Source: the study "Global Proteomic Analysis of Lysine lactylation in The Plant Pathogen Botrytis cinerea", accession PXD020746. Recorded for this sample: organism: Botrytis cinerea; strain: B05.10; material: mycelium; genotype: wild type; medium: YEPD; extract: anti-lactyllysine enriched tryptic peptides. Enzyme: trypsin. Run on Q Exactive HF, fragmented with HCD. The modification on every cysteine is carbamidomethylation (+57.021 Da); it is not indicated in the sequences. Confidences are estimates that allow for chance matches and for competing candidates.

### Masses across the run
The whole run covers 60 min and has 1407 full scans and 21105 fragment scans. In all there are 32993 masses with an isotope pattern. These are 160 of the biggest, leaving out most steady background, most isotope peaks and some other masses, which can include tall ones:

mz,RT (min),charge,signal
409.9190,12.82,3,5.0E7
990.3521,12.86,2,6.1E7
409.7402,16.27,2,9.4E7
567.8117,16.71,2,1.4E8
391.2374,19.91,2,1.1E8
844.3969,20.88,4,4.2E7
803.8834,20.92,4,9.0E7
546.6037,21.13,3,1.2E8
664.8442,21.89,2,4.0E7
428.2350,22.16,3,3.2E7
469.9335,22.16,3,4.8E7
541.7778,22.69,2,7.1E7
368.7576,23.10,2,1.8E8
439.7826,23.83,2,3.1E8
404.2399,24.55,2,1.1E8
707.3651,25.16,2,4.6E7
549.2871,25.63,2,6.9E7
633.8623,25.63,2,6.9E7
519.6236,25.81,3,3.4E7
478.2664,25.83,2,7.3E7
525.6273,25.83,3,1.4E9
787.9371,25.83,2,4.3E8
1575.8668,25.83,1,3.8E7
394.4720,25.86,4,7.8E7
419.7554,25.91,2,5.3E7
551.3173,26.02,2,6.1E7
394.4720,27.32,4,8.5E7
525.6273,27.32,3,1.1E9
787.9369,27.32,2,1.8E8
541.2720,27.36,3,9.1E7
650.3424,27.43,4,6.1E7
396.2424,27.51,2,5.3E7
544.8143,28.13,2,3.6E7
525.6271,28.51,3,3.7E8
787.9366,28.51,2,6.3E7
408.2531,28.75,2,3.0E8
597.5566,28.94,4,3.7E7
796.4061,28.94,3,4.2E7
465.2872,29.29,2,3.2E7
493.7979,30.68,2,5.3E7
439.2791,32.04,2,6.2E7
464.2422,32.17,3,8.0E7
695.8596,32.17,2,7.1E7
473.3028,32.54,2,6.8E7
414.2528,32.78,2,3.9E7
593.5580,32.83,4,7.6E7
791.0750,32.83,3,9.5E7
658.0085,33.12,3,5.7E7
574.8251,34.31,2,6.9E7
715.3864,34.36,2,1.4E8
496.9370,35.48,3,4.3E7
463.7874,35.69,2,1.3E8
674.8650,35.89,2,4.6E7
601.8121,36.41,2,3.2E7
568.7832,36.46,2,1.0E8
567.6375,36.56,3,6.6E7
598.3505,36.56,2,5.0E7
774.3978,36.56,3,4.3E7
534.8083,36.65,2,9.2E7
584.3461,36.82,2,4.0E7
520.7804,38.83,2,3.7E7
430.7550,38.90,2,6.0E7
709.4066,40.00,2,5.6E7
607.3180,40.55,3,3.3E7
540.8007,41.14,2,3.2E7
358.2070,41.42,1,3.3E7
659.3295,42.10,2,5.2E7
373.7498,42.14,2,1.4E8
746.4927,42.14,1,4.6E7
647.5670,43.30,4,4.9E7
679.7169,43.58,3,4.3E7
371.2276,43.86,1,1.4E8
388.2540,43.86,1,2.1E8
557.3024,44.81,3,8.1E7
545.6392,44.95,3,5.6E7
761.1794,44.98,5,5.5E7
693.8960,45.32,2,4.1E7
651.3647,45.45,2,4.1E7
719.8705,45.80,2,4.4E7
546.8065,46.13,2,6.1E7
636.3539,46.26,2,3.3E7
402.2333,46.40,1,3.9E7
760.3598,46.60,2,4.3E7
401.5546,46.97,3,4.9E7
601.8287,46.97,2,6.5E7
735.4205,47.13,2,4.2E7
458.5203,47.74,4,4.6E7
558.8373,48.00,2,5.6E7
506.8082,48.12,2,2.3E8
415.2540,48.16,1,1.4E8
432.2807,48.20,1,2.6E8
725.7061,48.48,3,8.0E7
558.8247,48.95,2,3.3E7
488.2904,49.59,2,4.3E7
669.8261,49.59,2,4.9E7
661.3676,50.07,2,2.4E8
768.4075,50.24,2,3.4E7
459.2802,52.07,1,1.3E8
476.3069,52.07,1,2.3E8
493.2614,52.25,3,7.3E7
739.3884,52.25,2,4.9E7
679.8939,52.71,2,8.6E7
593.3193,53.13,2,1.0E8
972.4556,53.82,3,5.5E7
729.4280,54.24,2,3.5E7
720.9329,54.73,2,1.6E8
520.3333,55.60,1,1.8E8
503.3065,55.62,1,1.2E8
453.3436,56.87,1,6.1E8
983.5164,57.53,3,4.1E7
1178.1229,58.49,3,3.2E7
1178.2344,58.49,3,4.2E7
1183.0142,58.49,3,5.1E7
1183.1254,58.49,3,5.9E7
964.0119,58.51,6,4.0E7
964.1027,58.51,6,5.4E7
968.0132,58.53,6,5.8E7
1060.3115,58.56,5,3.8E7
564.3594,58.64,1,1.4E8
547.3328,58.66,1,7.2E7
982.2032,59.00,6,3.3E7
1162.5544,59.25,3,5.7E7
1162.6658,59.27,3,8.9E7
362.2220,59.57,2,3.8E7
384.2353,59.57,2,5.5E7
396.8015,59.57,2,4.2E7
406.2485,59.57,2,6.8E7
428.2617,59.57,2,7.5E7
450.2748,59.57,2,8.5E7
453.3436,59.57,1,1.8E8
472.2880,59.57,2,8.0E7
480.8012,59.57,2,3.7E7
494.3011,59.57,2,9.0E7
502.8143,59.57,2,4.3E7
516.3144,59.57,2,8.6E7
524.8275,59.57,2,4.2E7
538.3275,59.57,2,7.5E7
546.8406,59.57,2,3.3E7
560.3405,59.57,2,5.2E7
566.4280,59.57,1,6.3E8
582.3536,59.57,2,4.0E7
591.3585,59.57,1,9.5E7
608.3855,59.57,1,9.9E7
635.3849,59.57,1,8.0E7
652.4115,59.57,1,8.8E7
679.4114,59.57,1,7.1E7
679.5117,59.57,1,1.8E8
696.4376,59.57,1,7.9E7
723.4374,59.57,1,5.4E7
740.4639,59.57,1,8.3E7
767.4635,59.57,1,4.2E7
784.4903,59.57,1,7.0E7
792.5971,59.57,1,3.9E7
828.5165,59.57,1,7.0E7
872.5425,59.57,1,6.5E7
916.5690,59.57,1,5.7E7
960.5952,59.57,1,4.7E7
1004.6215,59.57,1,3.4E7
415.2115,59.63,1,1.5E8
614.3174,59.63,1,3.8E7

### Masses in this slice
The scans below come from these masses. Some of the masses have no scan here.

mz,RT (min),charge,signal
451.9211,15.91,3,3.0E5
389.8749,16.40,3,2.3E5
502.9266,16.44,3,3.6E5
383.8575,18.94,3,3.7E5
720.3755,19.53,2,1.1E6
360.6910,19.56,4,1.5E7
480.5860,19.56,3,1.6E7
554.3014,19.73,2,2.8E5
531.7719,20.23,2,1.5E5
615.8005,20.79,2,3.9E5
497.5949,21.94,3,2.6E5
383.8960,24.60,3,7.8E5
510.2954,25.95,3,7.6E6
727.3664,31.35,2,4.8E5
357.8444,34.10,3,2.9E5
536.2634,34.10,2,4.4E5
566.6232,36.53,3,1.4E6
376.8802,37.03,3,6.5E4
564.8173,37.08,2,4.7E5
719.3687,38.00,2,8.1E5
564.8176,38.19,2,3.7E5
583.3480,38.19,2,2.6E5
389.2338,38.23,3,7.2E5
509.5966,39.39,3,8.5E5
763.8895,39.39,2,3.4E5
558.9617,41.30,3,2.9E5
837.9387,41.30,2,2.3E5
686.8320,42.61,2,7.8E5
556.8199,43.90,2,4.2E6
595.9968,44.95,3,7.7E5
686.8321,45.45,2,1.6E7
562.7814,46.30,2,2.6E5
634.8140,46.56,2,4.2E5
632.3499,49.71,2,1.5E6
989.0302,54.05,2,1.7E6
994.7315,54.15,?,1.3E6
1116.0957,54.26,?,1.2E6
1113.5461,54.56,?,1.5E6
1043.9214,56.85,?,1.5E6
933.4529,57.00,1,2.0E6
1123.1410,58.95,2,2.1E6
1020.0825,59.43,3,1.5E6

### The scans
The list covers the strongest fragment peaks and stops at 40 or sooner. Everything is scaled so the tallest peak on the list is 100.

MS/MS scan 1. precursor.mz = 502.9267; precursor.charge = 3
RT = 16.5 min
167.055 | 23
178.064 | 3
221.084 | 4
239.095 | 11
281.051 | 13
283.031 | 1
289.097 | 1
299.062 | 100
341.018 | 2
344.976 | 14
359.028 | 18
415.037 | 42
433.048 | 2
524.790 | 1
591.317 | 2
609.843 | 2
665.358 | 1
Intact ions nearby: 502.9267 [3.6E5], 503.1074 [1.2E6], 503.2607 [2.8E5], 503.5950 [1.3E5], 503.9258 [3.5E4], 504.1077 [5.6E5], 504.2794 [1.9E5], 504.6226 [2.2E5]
Proposed peptides:
1. CQAVK[hydroxyisobutyryl]DKPSM[Oxidation]IK - very low, 20%
2. CQAVKDK[hydroxyisobutyryl]PSM[Oxidation]IK - very low, 20%
3. something unlisted - low, 60%
What each peak is (best match):
  289.097 b_2
  524.790 y_8^2
  591.317 y_5
  609.843 y_10^2
  665.358 y_11-17^2

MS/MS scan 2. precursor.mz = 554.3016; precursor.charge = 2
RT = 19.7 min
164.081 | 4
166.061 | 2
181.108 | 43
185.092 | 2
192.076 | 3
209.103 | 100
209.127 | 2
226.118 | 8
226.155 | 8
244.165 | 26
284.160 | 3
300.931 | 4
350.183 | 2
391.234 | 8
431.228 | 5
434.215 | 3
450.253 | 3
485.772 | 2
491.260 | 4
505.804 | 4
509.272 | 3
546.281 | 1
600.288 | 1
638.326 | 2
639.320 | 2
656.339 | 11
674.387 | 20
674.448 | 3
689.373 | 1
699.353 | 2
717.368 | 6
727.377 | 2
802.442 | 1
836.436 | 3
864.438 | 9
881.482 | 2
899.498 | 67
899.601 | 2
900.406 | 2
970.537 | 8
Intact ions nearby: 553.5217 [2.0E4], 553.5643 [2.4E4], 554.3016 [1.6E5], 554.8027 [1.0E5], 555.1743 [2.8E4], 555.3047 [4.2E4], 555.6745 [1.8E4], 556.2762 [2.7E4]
Proposed peptides:
1. HAPQPSVFPK - very high, 99%
What each peak is:
  181.108 a_2
  185.092 internal-PS
  209.103 b_2
  226.118 internal-PQ
  226.155 y_2-18
  244.165 y_2
  284.160 internal-PSV
  350.183 b_7-18^2
  391.234 y_3
  431.228 internal-PSVF
  434.215 b_4
  450.253 y_8^2
  485.772 y_9^2
  509.272 internal-PQPSV
  600.288 b_6-18
  656.339 internal-PQPSVF
  674.387 y_6
  689.373 a_7
  699.353 b_7-18
  717.368 b_7
  802.442 y_7
  836.436 a_8
  864.438 b_8
  881.482 y_8-18
  899.498 y_8
  970.537 y_9

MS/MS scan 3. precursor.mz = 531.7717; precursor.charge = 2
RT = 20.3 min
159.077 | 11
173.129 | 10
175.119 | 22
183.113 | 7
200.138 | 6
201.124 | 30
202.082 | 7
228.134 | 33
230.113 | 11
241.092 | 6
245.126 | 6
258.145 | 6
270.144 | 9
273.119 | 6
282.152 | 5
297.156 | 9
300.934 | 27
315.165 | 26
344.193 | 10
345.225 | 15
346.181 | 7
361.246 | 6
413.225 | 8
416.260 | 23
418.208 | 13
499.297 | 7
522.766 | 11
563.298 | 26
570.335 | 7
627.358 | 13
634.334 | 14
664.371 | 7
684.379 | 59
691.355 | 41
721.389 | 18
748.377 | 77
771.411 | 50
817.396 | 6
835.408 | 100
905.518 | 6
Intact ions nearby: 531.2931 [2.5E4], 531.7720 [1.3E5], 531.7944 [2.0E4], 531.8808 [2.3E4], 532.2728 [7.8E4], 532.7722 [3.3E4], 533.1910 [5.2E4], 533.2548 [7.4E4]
Proposed peptides:
1. GGLSGGAM[Oxidation]AGIR - very high, 99%
What each peak is:
  173.129 internal-LS-28
  175.119 y_1
  183.113 internal-LS-18
  200.138 a_3
  201.124 internal-LS
  202.082 internal-SGG
  228.134 b_3
  258.145 internal-GLS
  273.119 internal-SGGA
  297.156 b_4-18
  315.165 b_4
  345.225 y_3
  346.181 y_7^2
  416.260 y_4
  418.208 y_9^2
  499.297 y_5-64
  522.766 precursor-18^2
  563.298 y_5
  570.335 y_6-64
  627.358 y_7-64
  634.334 y_6
  684.379 y_8-64
  691.355 y_7
  748.377 y_8
  771.411 y_9-64
  817.396 y_9-18
  835.408 y_9

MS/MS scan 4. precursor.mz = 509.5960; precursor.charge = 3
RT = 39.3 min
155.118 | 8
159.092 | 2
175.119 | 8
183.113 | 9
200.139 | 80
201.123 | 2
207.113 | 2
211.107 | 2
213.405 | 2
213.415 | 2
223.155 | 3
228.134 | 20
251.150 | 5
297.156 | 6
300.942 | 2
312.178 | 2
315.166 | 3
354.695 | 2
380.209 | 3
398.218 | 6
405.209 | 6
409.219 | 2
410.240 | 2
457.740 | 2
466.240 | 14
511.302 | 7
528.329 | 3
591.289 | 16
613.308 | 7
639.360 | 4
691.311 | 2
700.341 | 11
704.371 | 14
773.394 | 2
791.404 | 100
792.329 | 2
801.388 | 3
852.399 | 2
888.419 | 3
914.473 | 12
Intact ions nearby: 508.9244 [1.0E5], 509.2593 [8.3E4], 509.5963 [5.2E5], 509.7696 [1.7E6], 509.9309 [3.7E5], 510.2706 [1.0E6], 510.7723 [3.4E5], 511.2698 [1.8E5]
Proposed peptides:
1. HLFLQSTSFGYAR - very high, 99%
What each peak is:
  175.119 y_1
  223.155 a_2
  251.150 b_2
  354.695 b_6-18^2
  380.209 b_3-18
  398.218 b_3
  409.219 y_3
  457.740 b_8^2
  466.240 y_4
  511.302 b_4
  613.308 y_5
  639.360 b_5
  700.341 y_6
  801.388 y_7
  888.419 y_8
  914.473 b_8

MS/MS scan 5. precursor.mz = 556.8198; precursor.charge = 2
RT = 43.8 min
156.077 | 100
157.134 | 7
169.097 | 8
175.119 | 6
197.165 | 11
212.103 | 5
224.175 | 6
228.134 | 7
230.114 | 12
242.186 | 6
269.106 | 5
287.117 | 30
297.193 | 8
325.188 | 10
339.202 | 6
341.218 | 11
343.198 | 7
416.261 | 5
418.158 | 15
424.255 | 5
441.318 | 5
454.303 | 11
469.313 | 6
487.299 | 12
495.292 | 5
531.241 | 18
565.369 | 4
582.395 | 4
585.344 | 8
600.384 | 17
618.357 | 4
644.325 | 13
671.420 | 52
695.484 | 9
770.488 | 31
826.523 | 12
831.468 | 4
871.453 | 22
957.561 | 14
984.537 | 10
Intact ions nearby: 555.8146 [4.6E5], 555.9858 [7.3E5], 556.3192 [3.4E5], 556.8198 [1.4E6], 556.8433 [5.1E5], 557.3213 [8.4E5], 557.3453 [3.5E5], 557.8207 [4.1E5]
Proposed peptides:
1. KLNLILMMH - very high, 99%
What each peak is:
  156.077 y_1
  224.175 b_2-18
  228.134 internal-LN
  242.186 b_2
  269.106 y_2-18
  287.117 y_2
  339.202 b_3-17
  341.218 internal-LNL
  418.158 y_3
  441.318 a_4
  454.303 internal-LNLI
  469.313 b_4
  531.241 y_4
  565.369 b_5-17
  582.395 b_5
  644.325 y_5
  695.484 b_6
  826.523 b_7
  871.453 y_7
  957.561 b_8
  984.537 y_8

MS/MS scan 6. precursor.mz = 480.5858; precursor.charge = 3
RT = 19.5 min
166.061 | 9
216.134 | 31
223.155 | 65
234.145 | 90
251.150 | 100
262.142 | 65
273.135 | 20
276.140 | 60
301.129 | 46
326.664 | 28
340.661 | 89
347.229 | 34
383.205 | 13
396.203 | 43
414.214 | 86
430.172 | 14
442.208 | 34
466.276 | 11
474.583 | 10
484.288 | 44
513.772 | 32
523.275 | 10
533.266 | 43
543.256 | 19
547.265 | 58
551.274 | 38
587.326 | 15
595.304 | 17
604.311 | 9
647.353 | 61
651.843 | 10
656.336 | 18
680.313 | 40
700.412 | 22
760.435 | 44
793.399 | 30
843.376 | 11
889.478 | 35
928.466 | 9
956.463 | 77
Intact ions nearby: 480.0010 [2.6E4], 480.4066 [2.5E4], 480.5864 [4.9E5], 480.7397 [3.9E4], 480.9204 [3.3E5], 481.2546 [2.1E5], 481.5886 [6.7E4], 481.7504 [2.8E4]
Proposed peptides:
1. HLYHELYHLSK - very high, 99%
What each peak is:
  216.134 y_2-18
  223.155 a_2
  234.145 y_2
  251.150 b_2
  273.135 internal-YH-28
  276.140 b_4^2
  301.129 internal-YH
  340.661 b_5^2
  347.229 y_3
  396.203 b_3-18
  414.214 b_3
  430.172 internal-YHE
  466.276 y_4-18
  474.583 precursor-18^3
  484.288 y_4
  513.772 y_8^2
  523.275 a_4
  533.266 b_4-18
  543.256 internal-LYHE
  547.265 b_8^2
  551.274 b_4
  595.304 y_9^2
  647.353 y_5
  651.843 y_10^2
  680.313 b_5
  760.435 y_6
  793.399 b_6
  889.478 y_7
  928.466 a_7
  956.463 b_7

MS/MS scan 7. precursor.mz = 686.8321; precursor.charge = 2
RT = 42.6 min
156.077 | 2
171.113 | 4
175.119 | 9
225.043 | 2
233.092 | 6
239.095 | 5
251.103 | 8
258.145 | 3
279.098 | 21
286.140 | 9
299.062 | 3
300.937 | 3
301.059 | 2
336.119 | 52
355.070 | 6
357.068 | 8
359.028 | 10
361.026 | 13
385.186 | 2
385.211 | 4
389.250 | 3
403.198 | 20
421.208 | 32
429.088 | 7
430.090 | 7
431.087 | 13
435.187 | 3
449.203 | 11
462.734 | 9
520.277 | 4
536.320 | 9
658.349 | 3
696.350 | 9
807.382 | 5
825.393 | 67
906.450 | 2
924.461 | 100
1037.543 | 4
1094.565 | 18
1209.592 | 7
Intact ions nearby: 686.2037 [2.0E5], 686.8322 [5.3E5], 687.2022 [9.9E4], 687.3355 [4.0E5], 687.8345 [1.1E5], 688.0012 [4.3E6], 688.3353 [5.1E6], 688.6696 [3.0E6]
Proposed peptides:
1. YDGIVECFK[hydroxyisobutyryl]R - high, 90%
What each peak is:
  171.113 internal-GI
  175.119 y_1
  251.103 a_2
  279.098 b_2
  286.140 internal-DGI
  336.119 b_3
  385.211 internal-DGIV
  389.250 y_2
  421.208 a_4
  449.203 b_4
  462.734 y_6^2
  536.320 y_3
  696.350 y_4
  807.382 y_5-18
  825.393 y_5
  906.450 y_6-18
  924.461 y_6
  1037.543 y_7
  1094.565 y_8
  1209.592 y_9

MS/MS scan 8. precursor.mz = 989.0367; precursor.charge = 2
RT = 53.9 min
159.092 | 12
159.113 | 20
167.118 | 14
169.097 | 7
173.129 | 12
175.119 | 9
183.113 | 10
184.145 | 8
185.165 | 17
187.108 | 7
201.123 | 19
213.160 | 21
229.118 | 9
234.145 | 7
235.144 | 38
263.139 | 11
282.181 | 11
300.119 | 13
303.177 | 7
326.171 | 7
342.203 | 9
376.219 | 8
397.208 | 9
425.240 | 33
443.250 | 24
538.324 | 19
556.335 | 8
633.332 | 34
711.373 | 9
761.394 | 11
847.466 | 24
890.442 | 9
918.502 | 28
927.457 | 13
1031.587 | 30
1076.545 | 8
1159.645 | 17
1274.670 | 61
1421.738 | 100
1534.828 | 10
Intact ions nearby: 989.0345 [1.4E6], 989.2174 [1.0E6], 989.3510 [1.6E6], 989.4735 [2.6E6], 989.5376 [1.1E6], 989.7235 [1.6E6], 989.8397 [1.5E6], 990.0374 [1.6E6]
Proposed peptides:
1. LVETIFDQLAK[hydroxyisobutyryl]GSTNVR - high, 90%
What each peak is:
  175.119 y_1
  185.165 a_2
  201.123 internal-VE-28
  213.160 b_2
  229.118 internal-VE
  342.203 b_3
  425.240 b_4-18
  443.250 b_4
  538.324 b_5-18
  556.335 b_5
  633.332 y_6
  711.373 y_12^2
  847.466 y_7
  918.502 y_8
  1031.587 y_9
  1159.645 y_10
  1274.670 y_11
  1421.738 y_12
  1534.828 y_13

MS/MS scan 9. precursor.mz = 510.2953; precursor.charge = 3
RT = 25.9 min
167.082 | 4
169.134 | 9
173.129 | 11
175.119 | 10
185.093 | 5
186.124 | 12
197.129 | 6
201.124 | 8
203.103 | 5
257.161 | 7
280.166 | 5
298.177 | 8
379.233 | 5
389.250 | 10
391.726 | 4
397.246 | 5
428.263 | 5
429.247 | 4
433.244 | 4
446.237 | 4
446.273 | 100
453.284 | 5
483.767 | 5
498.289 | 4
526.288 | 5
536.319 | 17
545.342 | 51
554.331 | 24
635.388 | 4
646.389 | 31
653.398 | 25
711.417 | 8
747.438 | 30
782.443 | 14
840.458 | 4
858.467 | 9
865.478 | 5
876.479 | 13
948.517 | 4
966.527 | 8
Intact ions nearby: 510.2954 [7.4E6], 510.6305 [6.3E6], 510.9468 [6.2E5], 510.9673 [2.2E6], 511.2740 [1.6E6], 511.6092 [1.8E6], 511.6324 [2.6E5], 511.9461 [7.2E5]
Proposed peptides:
1. AGKPVTVETTVGTLR - very high, 99%
What each peak is:
  169.134 internal-PV-28
  173.129 internal-VT-28
  175.119 y_1
  185.093 internal-TT-18
  186.124 y_3-18^2
  197.129 internal-PV
  201.124 internal-VT
  203.103 internal-TT
  257.161 b_3
  280.166 internal-PVT-18
  298.177 internal-PVT
  389.250 y_3
  391.726 b_8^2
  397.246 internal-PVTV
  428.263 y_4-18
  429.247 y_4-17
  433.244 b_9-18^2
  446.273 y_4
  453.284 b_5
  483.767 b_10-18^2
  526.288 internal-PVTVE
  536.319 b_6-18
  545.342 y_5
  554.331 b_6
  635.388 b_7-18
  646.389 y_6
  653.398 b_7
  747.438 y_7
  782.443 b_8
  858.467 y_8-18
  865.478 b_9-18
  876.479 y_8
  966.527 b_10-18

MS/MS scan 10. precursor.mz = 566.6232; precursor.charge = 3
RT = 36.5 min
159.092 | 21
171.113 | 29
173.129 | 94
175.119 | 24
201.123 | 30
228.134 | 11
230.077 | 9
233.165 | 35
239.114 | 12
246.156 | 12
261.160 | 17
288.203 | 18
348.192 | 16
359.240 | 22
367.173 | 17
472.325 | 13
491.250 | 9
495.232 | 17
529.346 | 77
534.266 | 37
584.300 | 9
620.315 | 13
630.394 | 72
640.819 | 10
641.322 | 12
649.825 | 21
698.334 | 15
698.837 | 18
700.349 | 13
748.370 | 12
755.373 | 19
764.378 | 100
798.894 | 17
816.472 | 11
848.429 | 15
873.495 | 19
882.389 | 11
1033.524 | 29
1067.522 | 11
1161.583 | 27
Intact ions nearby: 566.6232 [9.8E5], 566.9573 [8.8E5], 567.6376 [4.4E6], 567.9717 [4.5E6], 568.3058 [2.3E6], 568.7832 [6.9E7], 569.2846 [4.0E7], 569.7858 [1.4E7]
Proposed peptides:
1. GLGATHQCGWTGLIAR - very high, 99%
What each peak is:
  159.092 imm(W)
  171.113 b_2
  175.119 y_1
  228.134 b_3
  239.114 internal-TH
  246.156 y_2
  359.240 y_3
  367.173 internal-THQ
  472.325 y_4
  529.346 y_5
  630.394 y_6
  640.819 y_11-18^2
  641.322 y_11-18^2 iso1
  649.825 y_11^2
  700.349 y_12^2
  755.373 y_14-18^2
  764.378 y_14^2
  816.472 y_7
  873.495 y_8
  882.389 b_9
  1033.524 y_9
  1161.583 y_10

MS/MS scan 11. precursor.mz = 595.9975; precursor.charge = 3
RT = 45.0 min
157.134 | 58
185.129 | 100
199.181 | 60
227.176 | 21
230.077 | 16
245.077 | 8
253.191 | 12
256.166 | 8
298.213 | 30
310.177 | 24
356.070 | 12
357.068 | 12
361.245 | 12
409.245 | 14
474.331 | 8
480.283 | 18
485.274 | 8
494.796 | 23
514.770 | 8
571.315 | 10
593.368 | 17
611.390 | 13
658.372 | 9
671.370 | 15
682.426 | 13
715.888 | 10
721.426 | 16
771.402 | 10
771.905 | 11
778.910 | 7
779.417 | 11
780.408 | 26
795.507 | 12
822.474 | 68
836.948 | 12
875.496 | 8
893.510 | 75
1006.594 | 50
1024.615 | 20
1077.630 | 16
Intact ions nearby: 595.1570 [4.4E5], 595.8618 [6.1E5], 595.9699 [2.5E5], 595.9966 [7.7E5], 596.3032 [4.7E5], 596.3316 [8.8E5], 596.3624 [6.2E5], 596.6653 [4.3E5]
Proposed peptides:
1. ILEDYQTQLAHLK[hydroxyisobutyryl]K - moderate, 75%
2. ILEDYQTQLAHLKK[hydroxyisobutyryl] - very low, 10%
What each peak is (best match):
  199.181 a_2
  227.176 b_2
  361.245 y_2
  474.331 y_3
  611.390 y_4
  658.372 y_10^2
  682.426 y_5
  715.888 y_11^2
  771.402 y_12-18^2
  771.905 y_12-18^2 iso1
  780.408 y_12^2
  795.507 y_6
  836.948 y_13^2
  1024.615 y_8

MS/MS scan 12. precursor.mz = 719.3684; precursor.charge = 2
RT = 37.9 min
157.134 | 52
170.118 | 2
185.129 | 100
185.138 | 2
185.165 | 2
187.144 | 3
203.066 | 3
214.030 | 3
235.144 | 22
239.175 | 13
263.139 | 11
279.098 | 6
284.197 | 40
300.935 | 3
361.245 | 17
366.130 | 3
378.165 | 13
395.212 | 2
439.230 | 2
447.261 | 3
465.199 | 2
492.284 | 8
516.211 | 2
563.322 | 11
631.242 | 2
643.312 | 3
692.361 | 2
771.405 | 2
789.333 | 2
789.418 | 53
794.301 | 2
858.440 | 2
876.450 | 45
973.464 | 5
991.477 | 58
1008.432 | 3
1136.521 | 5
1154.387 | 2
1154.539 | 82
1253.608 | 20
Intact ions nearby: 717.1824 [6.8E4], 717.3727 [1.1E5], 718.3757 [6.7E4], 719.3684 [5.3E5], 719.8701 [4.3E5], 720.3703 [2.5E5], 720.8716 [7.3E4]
Proposed peptides:
1. ALVYDSPEAMK[hydroxyisobutyryl]K - high, 90%
What each peak is:
  157.134 a_2
  185.129 b_2
  203.066 internal-DS
  235.144 internal-VY-28
  263.139 internal-VY
  279.098 internal-YD
  284.197 b_3
  361.245 y_2
  366.130 internal-YDS
  378.165 internal-VYD
  395.212 y_6^2
  447.261 b_4
  465.199 internal-VYDS
  492.284 y_3
  563.322 y_4
  643.312 internal-PEAMK[hydroxyisobutyryl]
  692.361 y_5
  771.405 y_6-18
  789.418 y_6
  858.440 y_7-18
  876.450 y_7
  973.464 y_8-18
  991.477 y_8
  1136.521 y_9-18
  1154.539 y_9
  1253.608 y_10

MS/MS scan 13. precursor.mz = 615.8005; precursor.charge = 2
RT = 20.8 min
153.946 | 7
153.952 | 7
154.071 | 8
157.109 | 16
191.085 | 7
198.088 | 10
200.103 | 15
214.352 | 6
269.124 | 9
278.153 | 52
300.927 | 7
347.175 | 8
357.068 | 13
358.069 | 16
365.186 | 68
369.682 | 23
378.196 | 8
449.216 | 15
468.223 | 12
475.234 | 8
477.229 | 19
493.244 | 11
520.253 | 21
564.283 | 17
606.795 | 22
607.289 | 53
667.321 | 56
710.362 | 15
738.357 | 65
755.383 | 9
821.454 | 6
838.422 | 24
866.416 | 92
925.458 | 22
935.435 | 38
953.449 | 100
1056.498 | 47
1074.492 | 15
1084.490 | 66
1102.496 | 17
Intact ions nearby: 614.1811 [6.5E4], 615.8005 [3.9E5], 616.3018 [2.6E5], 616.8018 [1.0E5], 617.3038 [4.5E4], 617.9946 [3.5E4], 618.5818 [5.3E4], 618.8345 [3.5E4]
Proposed peptides:
1. RYEAFAQSMK - very high, 99%
What each peak is:
  200.103 internal-AQ
  278.153 y_2
  347.175 y_3-18
  365.186 y_3
  369.682 b_6^2
  449.216 b_3
  468.223 b_8-18^2
  475.234 y_4-18
  477.229 b_8^2
  493.244 y_4
  520.253 b_4
  564.283 y_5
  606.795 precursor-18^2
  607.289 precursor-17^2
  667.321 b_5
  710.362 a_6
  738.357 b_6
  838.422 a_7
  866.416 b_7
  925.458 a_8
  935.435 b_8-18
  953.449 b_8
  1056.498 a_9
  1074.492 y_9
  1084.490 b_9

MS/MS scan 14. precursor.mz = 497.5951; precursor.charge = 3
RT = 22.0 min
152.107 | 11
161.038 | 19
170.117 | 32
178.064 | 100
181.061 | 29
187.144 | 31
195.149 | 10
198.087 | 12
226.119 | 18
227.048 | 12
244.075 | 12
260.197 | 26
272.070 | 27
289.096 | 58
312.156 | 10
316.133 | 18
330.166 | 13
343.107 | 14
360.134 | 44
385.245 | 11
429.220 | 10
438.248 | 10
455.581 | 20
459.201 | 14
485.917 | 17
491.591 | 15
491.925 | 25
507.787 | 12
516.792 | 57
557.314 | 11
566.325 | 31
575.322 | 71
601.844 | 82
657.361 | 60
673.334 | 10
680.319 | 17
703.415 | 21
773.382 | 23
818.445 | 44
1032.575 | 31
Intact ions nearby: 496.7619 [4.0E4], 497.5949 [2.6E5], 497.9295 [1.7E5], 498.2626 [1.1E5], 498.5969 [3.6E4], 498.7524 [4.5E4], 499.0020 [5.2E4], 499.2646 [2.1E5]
Proposed peptides:
1. CQAVK[hydroxyisobutyryl]DKPSMIK - high, 90%
What each peak is:
  260.197 y_2
  272.070 b_2-17
  289.096 b_2
  316.133 internal-PSM
  330.166 internal-K[hydroxyisobutyryl]D
  343.107 b_3-17
  360.134 b_3
  385.245 internal-AVK[hydroxyisobutyryl]
  459.201 b_4
  491.591 precursor-18^3
  491.925 precursor-17^3
  507.787 y_8-18^2
  516.792 y_8^2
  557.314 y_5-18
  566.325 y_9^2
  575.322 y_5
  601.844 y_10^2
  657.361 y_11-17^2
  673.334 b_5
  703.415 y_6
  818.445 y_7
  1032.575 y_8

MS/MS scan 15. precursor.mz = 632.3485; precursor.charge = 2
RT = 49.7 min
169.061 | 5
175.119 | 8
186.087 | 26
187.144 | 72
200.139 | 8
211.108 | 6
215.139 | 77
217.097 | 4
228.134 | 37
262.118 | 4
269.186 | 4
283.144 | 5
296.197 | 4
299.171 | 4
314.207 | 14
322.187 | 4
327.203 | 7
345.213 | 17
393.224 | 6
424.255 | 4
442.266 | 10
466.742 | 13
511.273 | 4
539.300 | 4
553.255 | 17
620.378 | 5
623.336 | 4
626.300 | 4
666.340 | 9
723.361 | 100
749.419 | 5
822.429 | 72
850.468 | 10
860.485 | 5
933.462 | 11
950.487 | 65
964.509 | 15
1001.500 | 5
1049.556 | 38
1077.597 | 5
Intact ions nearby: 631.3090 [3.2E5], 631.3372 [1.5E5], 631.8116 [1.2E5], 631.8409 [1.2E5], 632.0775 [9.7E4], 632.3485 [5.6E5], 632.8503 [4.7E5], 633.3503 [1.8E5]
Proposed peptides:
1. TLVQVGLCAFR - very high, 99%
What each peak is:
  175.119 y_1
  187.144 a_2
  200.139 internal-VQ-28
  215.139 b_2
  228.134 internal-VQ
  296.197 b_3-18
  314.207 b_3
  322.187 y_2
  327.203 internal-VQV
  393.224 y_3
  424.255 b_4-18
  442.266 b_4
  553.255 y_4
  623.336 precursor-18^2
  666.340 y_5
  723.361 y_6
  822.429 y_7
  933.462 y_8-17
  950.487 y_8
  1049.556 y_9

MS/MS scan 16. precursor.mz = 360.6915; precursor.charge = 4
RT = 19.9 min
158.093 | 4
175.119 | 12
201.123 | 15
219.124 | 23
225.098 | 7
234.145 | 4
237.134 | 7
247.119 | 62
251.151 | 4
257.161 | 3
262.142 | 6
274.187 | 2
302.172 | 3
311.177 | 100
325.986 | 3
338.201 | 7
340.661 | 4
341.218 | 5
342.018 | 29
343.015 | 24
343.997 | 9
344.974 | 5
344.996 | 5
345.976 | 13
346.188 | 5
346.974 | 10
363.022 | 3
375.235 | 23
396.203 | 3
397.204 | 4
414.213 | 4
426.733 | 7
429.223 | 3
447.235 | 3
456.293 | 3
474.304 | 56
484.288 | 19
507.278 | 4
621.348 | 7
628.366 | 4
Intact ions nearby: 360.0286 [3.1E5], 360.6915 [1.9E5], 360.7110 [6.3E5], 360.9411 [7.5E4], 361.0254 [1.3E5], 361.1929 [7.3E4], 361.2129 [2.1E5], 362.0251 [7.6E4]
Same neutral mass as scan 6, at another charge and at about the same time. The peaks in common include that scan's b_2, b_3, b_5^2, y_2 and y_4.
Proposed peptides:
1. HLYHELYHLSK - high, 90%
What each peak is:
  234.145 y_2
  251.151 b_2
  340.661 b_5^2
  396.203 b_3-18
  397.204 b_6^2
  414.213 b_3
  484.288 y_4

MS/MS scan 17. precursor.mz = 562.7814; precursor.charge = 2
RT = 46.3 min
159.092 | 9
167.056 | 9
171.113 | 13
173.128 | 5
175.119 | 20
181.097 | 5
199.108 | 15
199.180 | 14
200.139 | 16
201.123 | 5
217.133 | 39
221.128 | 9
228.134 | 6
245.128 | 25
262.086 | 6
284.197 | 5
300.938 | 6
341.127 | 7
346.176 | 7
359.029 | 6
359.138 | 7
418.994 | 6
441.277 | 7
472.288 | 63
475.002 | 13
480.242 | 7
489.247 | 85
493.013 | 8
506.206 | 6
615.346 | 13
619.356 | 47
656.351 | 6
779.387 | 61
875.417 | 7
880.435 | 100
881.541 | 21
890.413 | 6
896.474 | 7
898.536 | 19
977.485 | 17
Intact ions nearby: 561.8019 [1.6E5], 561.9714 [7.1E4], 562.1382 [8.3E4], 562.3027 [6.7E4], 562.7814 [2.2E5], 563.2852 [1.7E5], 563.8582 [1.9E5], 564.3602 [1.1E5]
Proposed peptides:
1. FPTCFPSLR - very high, 99%
What each peak is:
  171.113 internal-PT-28
  173.128 internal-SL-28
  175.119 y_1
  181.097 internal-PT-18
  199.108 internal-PT
  201.123 internal-SL
  217.133 a_2
  228.134 y_4-17^2
  245.128 b_2
  262.086 internal-TC
  341.127 internal-PTC-18
  346.176 b_3
  359.138 internal-PTC
  472.288 y_4
  480.242 y_8-18^2
  489.247 y_8^2
  506.206 b_4
  619.356 y_5
  779.387 y_6
  880.435 y_7
  977.485 y_8

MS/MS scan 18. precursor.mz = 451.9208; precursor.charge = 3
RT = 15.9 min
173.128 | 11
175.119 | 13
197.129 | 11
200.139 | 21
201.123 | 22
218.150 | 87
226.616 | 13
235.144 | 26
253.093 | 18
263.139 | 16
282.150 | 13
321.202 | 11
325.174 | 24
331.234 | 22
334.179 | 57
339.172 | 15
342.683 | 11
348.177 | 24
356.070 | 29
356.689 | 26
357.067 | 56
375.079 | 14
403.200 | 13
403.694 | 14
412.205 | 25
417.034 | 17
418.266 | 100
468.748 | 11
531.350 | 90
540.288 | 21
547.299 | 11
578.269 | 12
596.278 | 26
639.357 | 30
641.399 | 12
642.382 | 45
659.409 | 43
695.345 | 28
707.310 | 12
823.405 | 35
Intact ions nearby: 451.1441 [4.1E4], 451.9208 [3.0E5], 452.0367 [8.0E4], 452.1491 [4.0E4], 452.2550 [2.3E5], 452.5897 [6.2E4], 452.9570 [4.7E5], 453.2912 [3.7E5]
Proposed peptides:
1. AKDHGSVQISIAK - very high, 99%
What each peak is:
  200.139 b_2
  201.123 y_2-17
  218.150 y_2
  226.616 b_4^2
  253.093 internal-DH
  321.202 y_6-18^2
  331.234 y_3
  339.172 b_7-18^2
  348.177 b_7^2
  403.200 b_8-18^2
  403.694 b_8-17^2
  412.205 b_8^2
  418.266 y_4
  468.748 b_9^2
  531.350 y_5
  578.269 b_6-18
  596.278 b_6
  641.399 y_6-18
  642.382 y_6-17
  659.409 y_6
  695.345 b_7
  823.405 b_8

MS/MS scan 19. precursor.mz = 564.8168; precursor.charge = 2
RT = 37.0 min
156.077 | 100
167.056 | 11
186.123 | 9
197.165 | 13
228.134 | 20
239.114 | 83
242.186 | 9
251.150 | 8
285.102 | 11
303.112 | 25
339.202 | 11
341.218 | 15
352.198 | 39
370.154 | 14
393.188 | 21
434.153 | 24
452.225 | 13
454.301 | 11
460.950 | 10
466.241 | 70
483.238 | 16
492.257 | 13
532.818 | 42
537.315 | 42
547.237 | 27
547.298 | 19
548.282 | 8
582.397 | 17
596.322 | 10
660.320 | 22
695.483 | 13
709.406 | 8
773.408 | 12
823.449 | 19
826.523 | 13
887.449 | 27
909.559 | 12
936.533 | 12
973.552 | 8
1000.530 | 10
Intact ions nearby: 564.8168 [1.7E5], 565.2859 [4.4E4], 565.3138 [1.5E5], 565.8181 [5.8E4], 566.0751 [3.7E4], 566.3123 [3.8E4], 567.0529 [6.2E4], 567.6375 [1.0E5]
Relative to scan 5, the neutral mass is about 15.99 Da heavier. Shared peaks include that scan's b_2, b_5, b_6, b_7 and y_1. Shifted by that mass: scan 5's b_8 to 973.552, y_2 to 303.112, y_3 to 434.153, y_4 to 547.237, y_5 to 660.320.
Proposed peptides:
1. KLNLILMM[Oxidation]H - very high, 99%
What each peak is:
  156.077 y_1
  239.114 y_2-64
  242.186 b_2
  285.102 y_2-18
  303.112 y_2
  339.202 b_3-17
  341.218 internal-LNL
  370.154 y_3-64
  434.153 y_3
  454.301 internal-LNLI
  483.238 y_4-64
  492.257 y_8-17^2
  532.818 precursor-64^2
  547.237 y_4
  582.397 b_5
  596.322 y_5-64
  660.320 y_5
  695.483 b_6
  709.406 y_6-64
  773.408 y_6
  823.449 y_7-64
  826.523 b_7
  887.449 y_7
  909.559 b_8-64
  936.533 y_8-64
  973.552 b_8
  1000.530 y_8

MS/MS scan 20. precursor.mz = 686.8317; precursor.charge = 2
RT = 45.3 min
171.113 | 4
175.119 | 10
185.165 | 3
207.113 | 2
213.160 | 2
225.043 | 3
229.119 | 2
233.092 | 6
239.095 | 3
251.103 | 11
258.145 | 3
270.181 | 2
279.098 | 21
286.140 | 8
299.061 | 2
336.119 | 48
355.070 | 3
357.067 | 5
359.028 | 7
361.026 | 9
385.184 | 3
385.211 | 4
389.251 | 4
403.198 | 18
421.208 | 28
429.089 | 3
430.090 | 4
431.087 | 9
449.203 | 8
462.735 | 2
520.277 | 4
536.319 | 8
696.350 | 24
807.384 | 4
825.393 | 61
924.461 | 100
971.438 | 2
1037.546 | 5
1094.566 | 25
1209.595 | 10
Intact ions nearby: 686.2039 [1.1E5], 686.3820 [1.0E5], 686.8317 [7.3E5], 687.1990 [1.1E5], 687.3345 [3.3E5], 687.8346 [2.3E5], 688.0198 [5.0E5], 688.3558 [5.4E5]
The same precursor as scan 7, but 3 min later. The peaks in common include scan 7's y_3, y_4, y_5, y_6, y_6^2, y_7, y_8 and y_9.
Proposed peptides:
1. YDGIVECFK[hydroxyisobutyryl]R - high, 90%
What each peak is:
  171.113 internal-GI
  175.119 y_1
  185.165 internal-IV-28
  213.160 internal-IV
  229.119 internal-VE
  251.103 a_2
  270.181 internal-GIV
  279.098 b_2
  286.140 internal-DGI
  336.119 b_3
  385.211 internal-DGIV
  389.251 y_2
  421.208 a_4
  449.203 b_4
  462.735 y_6^2
  536.319 y_3
  696.350 y_4
  807.384 y_5-18
  825.393 y_5
  924.461 y_6
  1037.546 y_7
  1094.566 y_8
  1209.595 y_9

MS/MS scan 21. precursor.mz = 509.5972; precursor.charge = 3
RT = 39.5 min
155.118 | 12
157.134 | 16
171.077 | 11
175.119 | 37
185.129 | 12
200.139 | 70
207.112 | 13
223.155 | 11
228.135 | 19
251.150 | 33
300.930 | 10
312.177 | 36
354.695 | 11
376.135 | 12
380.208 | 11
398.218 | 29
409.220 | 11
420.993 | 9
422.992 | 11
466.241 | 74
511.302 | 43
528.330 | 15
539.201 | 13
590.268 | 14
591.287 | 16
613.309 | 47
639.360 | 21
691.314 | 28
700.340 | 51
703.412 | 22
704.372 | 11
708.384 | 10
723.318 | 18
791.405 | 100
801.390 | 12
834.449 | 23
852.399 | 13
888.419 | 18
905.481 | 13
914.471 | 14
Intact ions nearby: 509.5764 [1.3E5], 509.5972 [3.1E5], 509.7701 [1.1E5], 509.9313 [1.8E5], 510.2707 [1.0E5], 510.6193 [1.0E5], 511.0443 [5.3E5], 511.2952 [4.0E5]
The same precursor as scan 4 and at about the same time. Recurring here: that scan's b_8, y_1, y_3, y_4, y_5, y_6, y_7 and y_8.
Proposed peptides:
1. HLFLQSTSFGYAR - very high, 99%
What each peak is:
  175.119 y_1
  223.155 a_2
  251.150 b_2
  354.695 b_6-18^2
  380.208 b_3-18
  398.218 b_3
  409.220 y_3
  466.241 y_4
  511.302 b_4
  613.309 y_5
  639.360 b_5
  700.340 y_6
  708.384 b_6-18
  801.390 y_7
  888.419 y_8
  914.471 b_8

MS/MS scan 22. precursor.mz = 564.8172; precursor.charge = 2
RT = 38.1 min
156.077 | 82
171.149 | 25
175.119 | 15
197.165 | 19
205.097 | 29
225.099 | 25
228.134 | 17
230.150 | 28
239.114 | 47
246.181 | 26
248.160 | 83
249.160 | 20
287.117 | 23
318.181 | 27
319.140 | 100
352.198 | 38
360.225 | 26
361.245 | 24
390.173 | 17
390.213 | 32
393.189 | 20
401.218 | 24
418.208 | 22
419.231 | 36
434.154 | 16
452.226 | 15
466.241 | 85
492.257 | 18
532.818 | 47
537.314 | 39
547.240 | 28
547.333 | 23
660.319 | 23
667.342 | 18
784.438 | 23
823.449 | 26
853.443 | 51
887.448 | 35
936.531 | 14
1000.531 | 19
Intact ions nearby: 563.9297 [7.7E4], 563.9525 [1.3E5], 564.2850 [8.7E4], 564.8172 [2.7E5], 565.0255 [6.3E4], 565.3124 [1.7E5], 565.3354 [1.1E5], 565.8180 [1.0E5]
Same precursor as scan 19. A modification may sit on another residue here, which would move the fragments between the two sites. Shared peaks include scan 19's y_1, y_3, y_4, y_5, y_7 and y_8.
Proposed peptides:
1. KLNLILM[Oxidation]MH - high, 95%
What each peak is:
  156.077 y_1
  287.117 y_2
  434.154 y_3
  492.257 y_8-17^2
  532.818 precursor-64^2
  547.240 y_4
  660.319 y_5
  823.449 y_7-64
  887.448 y_7
  936.531 y_8-64
  1000.531 y_8

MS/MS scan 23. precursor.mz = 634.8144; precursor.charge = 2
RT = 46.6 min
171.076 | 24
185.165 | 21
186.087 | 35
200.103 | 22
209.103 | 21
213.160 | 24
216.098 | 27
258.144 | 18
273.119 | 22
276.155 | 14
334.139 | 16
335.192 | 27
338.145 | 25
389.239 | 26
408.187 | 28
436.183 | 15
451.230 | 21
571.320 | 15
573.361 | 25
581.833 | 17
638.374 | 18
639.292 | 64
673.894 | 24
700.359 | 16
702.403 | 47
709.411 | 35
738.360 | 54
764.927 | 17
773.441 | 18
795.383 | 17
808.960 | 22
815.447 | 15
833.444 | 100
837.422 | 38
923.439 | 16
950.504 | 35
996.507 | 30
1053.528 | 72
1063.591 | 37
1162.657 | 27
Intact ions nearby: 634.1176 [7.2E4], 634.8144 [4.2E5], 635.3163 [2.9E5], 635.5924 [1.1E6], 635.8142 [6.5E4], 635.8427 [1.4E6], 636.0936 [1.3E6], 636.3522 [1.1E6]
Proposed peptides:
1. SGAGYMEALLEK - very high, 99%
What each peak is:
  186.087 internal-GAG
  216.098 b_3
  258.144 y_2-18
  273.119 b_4
  276.155 y_2
  389.239 y_3
  408.187 a_5
  436.183 b_5
  573.361 y_5
  702.403 y_6
  833.444 y_7
  996.507 y_8
  1053.528 y_9
Likely interfering peptide: AHELMGVGQAQAALVLLHEHVTSK (4+), giving b_2 209.103, y_3 335.192, b_3 338.145, b_4 451.230, y_5 571.320, b_6 639.292, y_6 700.359, b_7 738.360, b_8 795.383, y_7 837.422, b_9 923.439, y_8 950.504, y_9 1063.591, y_10 1162.657

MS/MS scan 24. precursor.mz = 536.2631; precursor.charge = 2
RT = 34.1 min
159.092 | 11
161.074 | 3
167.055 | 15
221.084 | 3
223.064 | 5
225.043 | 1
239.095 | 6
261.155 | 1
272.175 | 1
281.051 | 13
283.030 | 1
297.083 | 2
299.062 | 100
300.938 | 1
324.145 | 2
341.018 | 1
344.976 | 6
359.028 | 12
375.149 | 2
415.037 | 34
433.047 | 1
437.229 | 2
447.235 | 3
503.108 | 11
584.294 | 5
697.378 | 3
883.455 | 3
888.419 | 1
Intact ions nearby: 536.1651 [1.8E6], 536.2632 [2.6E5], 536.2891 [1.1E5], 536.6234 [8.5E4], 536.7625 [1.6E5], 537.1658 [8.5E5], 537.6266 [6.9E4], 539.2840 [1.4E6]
Proposed peptides:
1. GMWIHWNK - high, 90%
What each peak is:
  159.092 imm(W)
  161.074 a_2
  261.155 y_2
  375.149 b_3
  447.235 y_3
  584.294 y_4
  697.378 y_5
  883.455 y_6

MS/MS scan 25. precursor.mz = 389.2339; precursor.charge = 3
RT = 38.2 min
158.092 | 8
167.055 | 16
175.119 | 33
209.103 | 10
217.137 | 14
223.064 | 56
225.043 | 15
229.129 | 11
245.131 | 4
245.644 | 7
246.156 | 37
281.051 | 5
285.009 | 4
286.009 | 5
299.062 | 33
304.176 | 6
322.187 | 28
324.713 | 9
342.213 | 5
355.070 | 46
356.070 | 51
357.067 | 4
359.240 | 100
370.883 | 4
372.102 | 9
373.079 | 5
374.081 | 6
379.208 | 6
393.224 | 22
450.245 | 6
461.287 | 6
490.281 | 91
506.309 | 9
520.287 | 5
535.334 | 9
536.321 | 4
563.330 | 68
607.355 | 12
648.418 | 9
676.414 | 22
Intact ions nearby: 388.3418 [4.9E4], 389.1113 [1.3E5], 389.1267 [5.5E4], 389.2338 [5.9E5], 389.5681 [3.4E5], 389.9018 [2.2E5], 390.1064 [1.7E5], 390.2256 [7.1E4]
Proposed peptides:
1. AIHALGIMLAR - very high, 99%
What each peak is:
  158.092 y_1-17
  175.119 y_1
  209.103 internal-HA
  217.137 internal-IM-28
  229.129 y_2-17
  245.131 internal-IM
  245.644 y_4^2
  246.156 y_2
  304.176 b_3-18
  322.187 b_3
  342.213 y_3-17
  359.240 y_3
  379.208 internal-HALG
  393.224 b_4
  490.281 y_4
  506.309 b_5
  535.334 a_6
  563.330 b_6
  648.418 a_7
  676.414 b_7

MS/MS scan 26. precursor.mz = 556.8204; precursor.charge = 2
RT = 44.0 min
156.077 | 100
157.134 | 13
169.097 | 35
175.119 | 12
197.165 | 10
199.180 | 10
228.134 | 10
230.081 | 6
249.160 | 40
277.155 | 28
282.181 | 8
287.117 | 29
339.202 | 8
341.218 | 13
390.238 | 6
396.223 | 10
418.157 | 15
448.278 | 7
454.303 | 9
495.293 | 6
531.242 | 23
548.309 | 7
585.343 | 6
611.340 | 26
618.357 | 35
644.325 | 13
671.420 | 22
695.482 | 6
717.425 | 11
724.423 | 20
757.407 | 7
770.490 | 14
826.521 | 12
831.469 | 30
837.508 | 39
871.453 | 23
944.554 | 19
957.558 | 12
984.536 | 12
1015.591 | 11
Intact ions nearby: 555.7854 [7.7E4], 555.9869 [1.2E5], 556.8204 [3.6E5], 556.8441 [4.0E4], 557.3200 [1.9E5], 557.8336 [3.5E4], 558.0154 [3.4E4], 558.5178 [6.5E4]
Same precursor as scan 5 and at about the same time. Shared peaks include that scan's b_8, y_1, y_2, y_3, y_4, y_5, y_7 and y_8.
Proposed peptides:
1. KLNLILMMH - very high, 99%
What each peak is:
  156.077 y_1
  287.117 y_2
  339.202 b_3-17
  341.218 internal-LNL
  418.157 y_3
  454.303 internal-LNLI
  531.242 y_4
  548.309 precursor-17^2
  644.325 y_5
  695.482 b_6
  757.407 y_6
  826.521 b_7
  871.453 y_7
  957.558 b_8
  984.536 y_8

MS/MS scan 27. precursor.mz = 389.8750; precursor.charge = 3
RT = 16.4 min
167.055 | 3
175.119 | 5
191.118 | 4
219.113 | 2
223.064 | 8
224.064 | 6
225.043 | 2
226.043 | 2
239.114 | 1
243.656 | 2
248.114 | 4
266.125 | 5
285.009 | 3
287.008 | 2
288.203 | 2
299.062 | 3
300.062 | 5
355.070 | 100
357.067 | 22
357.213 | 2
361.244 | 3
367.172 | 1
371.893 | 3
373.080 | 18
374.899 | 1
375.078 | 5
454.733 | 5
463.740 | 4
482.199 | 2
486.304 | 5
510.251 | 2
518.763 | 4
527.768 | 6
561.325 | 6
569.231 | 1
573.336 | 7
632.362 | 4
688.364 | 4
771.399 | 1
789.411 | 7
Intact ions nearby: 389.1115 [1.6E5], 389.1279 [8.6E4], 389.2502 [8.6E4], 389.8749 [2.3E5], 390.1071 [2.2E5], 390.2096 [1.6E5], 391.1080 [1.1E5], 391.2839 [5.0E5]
Proposed peptides:
1. IGAHTDSPTLR - very high, 99%
What each peak is:
  175.119 y_1
  243.656 y_4^2
  288.203 y_2
  454.733 y_8-18^2
  463.740 y_8^2
  486.304 y_4
  518.763 y_10-18^2
  527.768 y_10^2
  573.336 y_5
  688.364 y_6
  771.399 y_7-18
  789.411 y_7

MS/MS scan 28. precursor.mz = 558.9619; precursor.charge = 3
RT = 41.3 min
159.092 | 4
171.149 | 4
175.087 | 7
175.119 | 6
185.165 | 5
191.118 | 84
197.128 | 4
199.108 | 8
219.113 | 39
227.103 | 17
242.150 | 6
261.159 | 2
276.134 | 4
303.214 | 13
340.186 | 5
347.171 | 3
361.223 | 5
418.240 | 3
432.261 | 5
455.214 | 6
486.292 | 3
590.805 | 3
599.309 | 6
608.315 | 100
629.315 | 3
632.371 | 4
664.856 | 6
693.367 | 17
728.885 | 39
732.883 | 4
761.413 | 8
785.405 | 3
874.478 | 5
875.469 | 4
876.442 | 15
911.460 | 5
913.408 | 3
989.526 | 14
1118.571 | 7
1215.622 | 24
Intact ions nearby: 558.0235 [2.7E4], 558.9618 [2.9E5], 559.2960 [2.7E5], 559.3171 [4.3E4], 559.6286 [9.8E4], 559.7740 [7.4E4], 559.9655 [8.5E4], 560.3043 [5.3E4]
Proposed peptides:
1. AFAGLPEIDEK[hydroxyisobutyryl]DRK - high, 90%
What each peak is:
  191.118 a_2
  199.108 internal-PE-28
  219.113 b_2
  227.103 internal-PE
  242.150 internal-AGL
  276.134 internal-FAG
  303.214 y_2
  340.186 internal-LPE
  347.171 b_4
  418.240 y_3
  455.214 internal-PEID
  599.309 y_9-18^2
  608.315 y_9^2
  629.315 b_11^2
  632.371 y_4
  664.856 y_10^2
  693.367 y_11^2
  728.885 y_12^2
  761.413 y_5
  876.442 y_6
  989.526 y_7
  1118.571 y_8
  1215.622 y_9

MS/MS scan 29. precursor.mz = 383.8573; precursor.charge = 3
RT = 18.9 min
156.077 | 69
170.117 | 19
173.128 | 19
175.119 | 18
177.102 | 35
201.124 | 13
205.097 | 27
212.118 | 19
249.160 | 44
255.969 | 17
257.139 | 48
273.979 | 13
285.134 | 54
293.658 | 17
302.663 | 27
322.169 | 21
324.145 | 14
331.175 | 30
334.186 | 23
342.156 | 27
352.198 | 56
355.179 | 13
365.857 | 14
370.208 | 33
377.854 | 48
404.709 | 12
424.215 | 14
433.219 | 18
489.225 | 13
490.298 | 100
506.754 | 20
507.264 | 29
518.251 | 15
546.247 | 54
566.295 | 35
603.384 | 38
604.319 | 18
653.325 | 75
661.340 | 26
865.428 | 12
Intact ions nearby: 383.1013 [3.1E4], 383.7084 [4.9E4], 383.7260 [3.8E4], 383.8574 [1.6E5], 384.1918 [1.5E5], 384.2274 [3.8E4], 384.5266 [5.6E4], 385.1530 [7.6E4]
Proposed peptides:
1. HFGFGPHK[hydroxyisobutyryl]H - high, 90%
What each peak is:
  156.077 y_1
  177.102 internal-FG-28
  205.097 internal-FG
  257.139 a_2
  285.134 b_2
  302.663 y_4^2
  324.145 b_3-18
  331.175 y_5^2
  342.156 b_3
  352.198 y_2-18
  370.208 y_2
  377.854 precursor-18^3
  404.709 y_6^2
  433.219 y_7^2
  489.225 b_4
  506.754 y_8^2
  507.264 y_3
  518.251 a_5
  546.247 b_5
  604.319 y_4
  661.340 y_5
  865.428 y_7

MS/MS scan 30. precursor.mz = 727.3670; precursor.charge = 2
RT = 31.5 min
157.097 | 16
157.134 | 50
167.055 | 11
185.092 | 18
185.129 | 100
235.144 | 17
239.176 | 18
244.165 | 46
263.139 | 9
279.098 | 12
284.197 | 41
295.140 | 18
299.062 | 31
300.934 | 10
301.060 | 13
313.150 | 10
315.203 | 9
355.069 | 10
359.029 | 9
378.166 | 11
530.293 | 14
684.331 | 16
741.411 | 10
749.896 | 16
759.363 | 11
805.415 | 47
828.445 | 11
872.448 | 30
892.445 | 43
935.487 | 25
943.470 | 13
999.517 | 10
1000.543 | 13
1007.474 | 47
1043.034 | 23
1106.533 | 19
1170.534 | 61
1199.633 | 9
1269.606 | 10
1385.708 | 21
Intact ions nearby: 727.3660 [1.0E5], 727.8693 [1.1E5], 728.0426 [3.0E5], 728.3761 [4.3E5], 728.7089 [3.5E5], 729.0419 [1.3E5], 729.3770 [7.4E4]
Proposed peptides:
1. ALVYDSPEAM[Oxidation]K[hydroxyisobutyryl]K - very low, 25%
2. ALVYDSPEAM[Oxidation]KK[hydroxyisobutyryl] - very low, 10%
3. something unlisted - moderate, 65%
What each peak is (best match):
  157.097 internal-SP-28
  157.134 a_2
  185.092 internal-SP
  185.129 b_2
  235.144 internal-VY-28
  263.139 internal-VY
  279.098 internal-YD
  284.197 b_3
  378.166 internal-VYD
  741.411 y_6-64
  805.415 y_6
  828.445 y_7-64
  892.445 y_7
  943.470 y_8-64
  1007.474 y_8
  1106.533 y_9-64
  1170.534 y_9
  1269.606 y_10

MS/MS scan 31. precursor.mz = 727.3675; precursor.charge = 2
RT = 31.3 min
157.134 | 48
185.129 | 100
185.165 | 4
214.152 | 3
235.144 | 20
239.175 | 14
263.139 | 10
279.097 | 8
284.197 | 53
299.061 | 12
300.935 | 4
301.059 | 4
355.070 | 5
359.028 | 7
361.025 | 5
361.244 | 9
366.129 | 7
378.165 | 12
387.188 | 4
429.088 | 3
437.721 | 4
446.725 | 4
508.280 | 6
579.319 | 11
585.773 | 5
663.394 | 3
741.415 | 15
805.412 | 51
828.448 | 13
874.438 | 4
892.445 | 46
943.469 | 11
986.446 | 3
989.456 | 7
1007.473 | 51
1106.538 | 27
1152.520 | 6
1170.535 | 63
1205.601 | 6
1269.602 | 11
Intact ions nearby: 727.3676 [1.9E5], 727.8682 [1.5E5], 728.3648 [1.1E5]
Against scan 12, this peptide measures about 16.00 Da heavier. The peaks in common include that scan's b_2, b_3 and y_2. Shifted by that mass: scan 12's y_3 to 508.280, y_4 to 579.319, y_6 to 805.412, y_7 to 892.445, y_8 to 1007.473.
Proposed peptides:
1. ALVYDSPEAM[Oxidation]K[hydroxyisobutyryl]K - moderate, 80%
2. ALVYDSPEAM[Oxidation]KK[hydroxyisobutyryl] - very low, 5%
What each peak is (best match):
  157.134 a_2
  185.129 b_2
  235.144 internal-VY-28
  263.139 internal-VY
  279.097 internal-YD
  284.197 b_3
  361.244 y_2
  366.129 internal-YDS
  378.165 internal-VYD
  437.721 y_7-18^2
  446.725 y_7^2
  508.280 y_3
  579.319 y_4
  585.773 y_9^2
  741.415 y_6-64
  805.412 y_6
  828.448 y_7-64
  874.438 y_7-18
  892.445 y_7
  943.469 y_8-64
  989.456 y_8-18
  1007.473 y_8
  1106.538 y_9-64
  1152.520 y_9-18
  1170.535 y_9
  1205.601 y_10-64
  1269.602 y_10

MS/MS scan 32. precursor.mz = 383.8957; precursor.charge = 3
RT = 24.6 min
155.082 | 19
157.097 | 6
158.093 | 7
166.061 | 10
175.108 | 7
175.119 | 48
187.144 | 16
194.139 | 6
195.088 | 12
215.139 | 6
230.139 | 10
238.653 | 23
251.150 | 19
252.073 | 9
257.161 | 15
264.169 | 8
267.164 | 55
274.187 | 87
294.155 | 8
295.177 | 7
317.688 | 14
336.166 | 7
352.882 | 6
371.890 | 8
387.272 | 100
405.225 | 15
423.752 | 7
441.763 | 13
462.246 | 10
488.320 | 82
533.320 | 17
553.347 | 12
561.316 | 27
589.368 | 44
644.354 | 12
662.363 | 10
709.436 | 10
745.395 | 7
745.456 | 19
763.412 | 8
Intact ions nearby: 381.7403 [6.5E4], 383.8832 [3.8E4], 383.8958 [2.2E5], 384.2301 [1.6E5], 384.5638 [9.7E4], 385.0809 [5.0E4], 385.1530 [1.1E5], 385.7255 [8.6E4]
Proposed peptides:
1. GPIHGVTTIVR - very high, 99%
What each peak is:
  155.082 b_2
  157.097 internal-GV
  158.093 y_1-17
  175.119 y_1
  187.144 internal-TI-28
  194.139 y_3^2
  195.088 internal-HG
  215.139 internal-TI
  251.150 internal-IH
  257.161 y_2-17
  274.187 y_2
  294.155 internal-HGV
  387.272 y_3
  405.225 b_4
  441.763 y_8^2
  462.246 b_5
  488.320 y_4
  533.320 a_6
  561.316 b_6
  589.368 y_5
  644.354 b_7-18
  662.363 b_7
  745.395 b_8-18
  745.456 y_7
  763.412 b_8

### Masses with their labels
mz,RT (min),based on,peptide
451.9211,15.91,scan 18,AKDHGSVQISIAK
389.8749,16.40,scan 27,IGAHTDSPTLR
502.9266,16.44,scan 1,CQAVK[hydroxyisobutyryl]DKPSM[Oxidation]IK (only a guess)
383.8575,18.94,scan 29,HFGFGPHK[hydroxyisobutyryl]H
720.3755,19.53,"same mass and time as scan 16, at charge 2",HLYHELYHLSK
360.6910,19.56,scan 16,HLYHELYHLSK
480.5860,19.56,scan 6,HLYHELYHLSK
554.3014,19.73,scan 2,HAPQPSVFPK
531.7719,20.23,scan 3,GGLSGGAM[Oxidation]AGIR
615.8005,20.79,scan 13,RYEAFAQSMK
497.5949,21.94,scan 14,CQAVK[hydroxyisobutyryl]DKPSMIK
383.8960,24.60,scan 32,GPIHGVTTIVR
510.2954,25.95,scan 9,AGKPVTVETTVGTLR
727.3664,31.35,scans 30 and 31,ALVYDSPEAM[Oxidation]K[hydroxyisobutyryl]K (site uncertain)
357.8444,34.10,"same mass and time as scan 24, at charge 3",GMWIHWNK
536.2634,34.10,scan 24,GMWIHWNK
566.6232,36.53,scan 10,GLGATHQCGWTGLIAR
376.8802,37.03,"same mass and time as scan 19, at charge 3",KLNLILMM[Oxidation]H
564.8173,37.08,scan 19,KLNLILMM[Oxidation]H
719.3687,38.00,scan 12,ALVYDSPEAMK[hydroxyisobutyryl]K
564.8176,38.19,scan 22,KLNLILM[Oxidation]MH
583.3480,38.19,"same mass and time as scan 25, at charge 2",AIHALGIMLAR
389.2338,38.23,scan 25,AIHALGIMLAR
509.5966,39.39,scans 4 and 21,HLFLQSTSFGYAR
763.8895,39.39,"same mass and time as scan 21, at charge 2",HLFLQSTSFGYAR
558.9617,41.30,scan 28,AFAGLPEIDEK[hydroxyisobutyryl]DRK
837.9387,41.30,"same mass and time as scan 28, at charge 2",AFAGLPEIDEK[hydroxyisobutyryl]DRK
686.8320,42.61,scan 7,YDGIVECFK[hydroxyisobutyryl]R
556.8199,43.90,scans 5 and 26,KLNLILMMH
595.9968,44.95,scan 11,ILEDYQTQLAHLK[hydroxyisobutyryl]K (site uncertain)
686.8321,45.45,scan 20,YDGIVECFK[hydroxyisobutyryl]R
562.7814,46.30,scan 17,FPTCFPSLR
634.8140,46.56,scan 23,SGAGYMEALLEK
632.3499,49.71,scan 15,TLVQVGLCAFR
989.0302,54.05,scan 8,LVETIFDQLAK[hydroxyisobutyryl]GSTNVR
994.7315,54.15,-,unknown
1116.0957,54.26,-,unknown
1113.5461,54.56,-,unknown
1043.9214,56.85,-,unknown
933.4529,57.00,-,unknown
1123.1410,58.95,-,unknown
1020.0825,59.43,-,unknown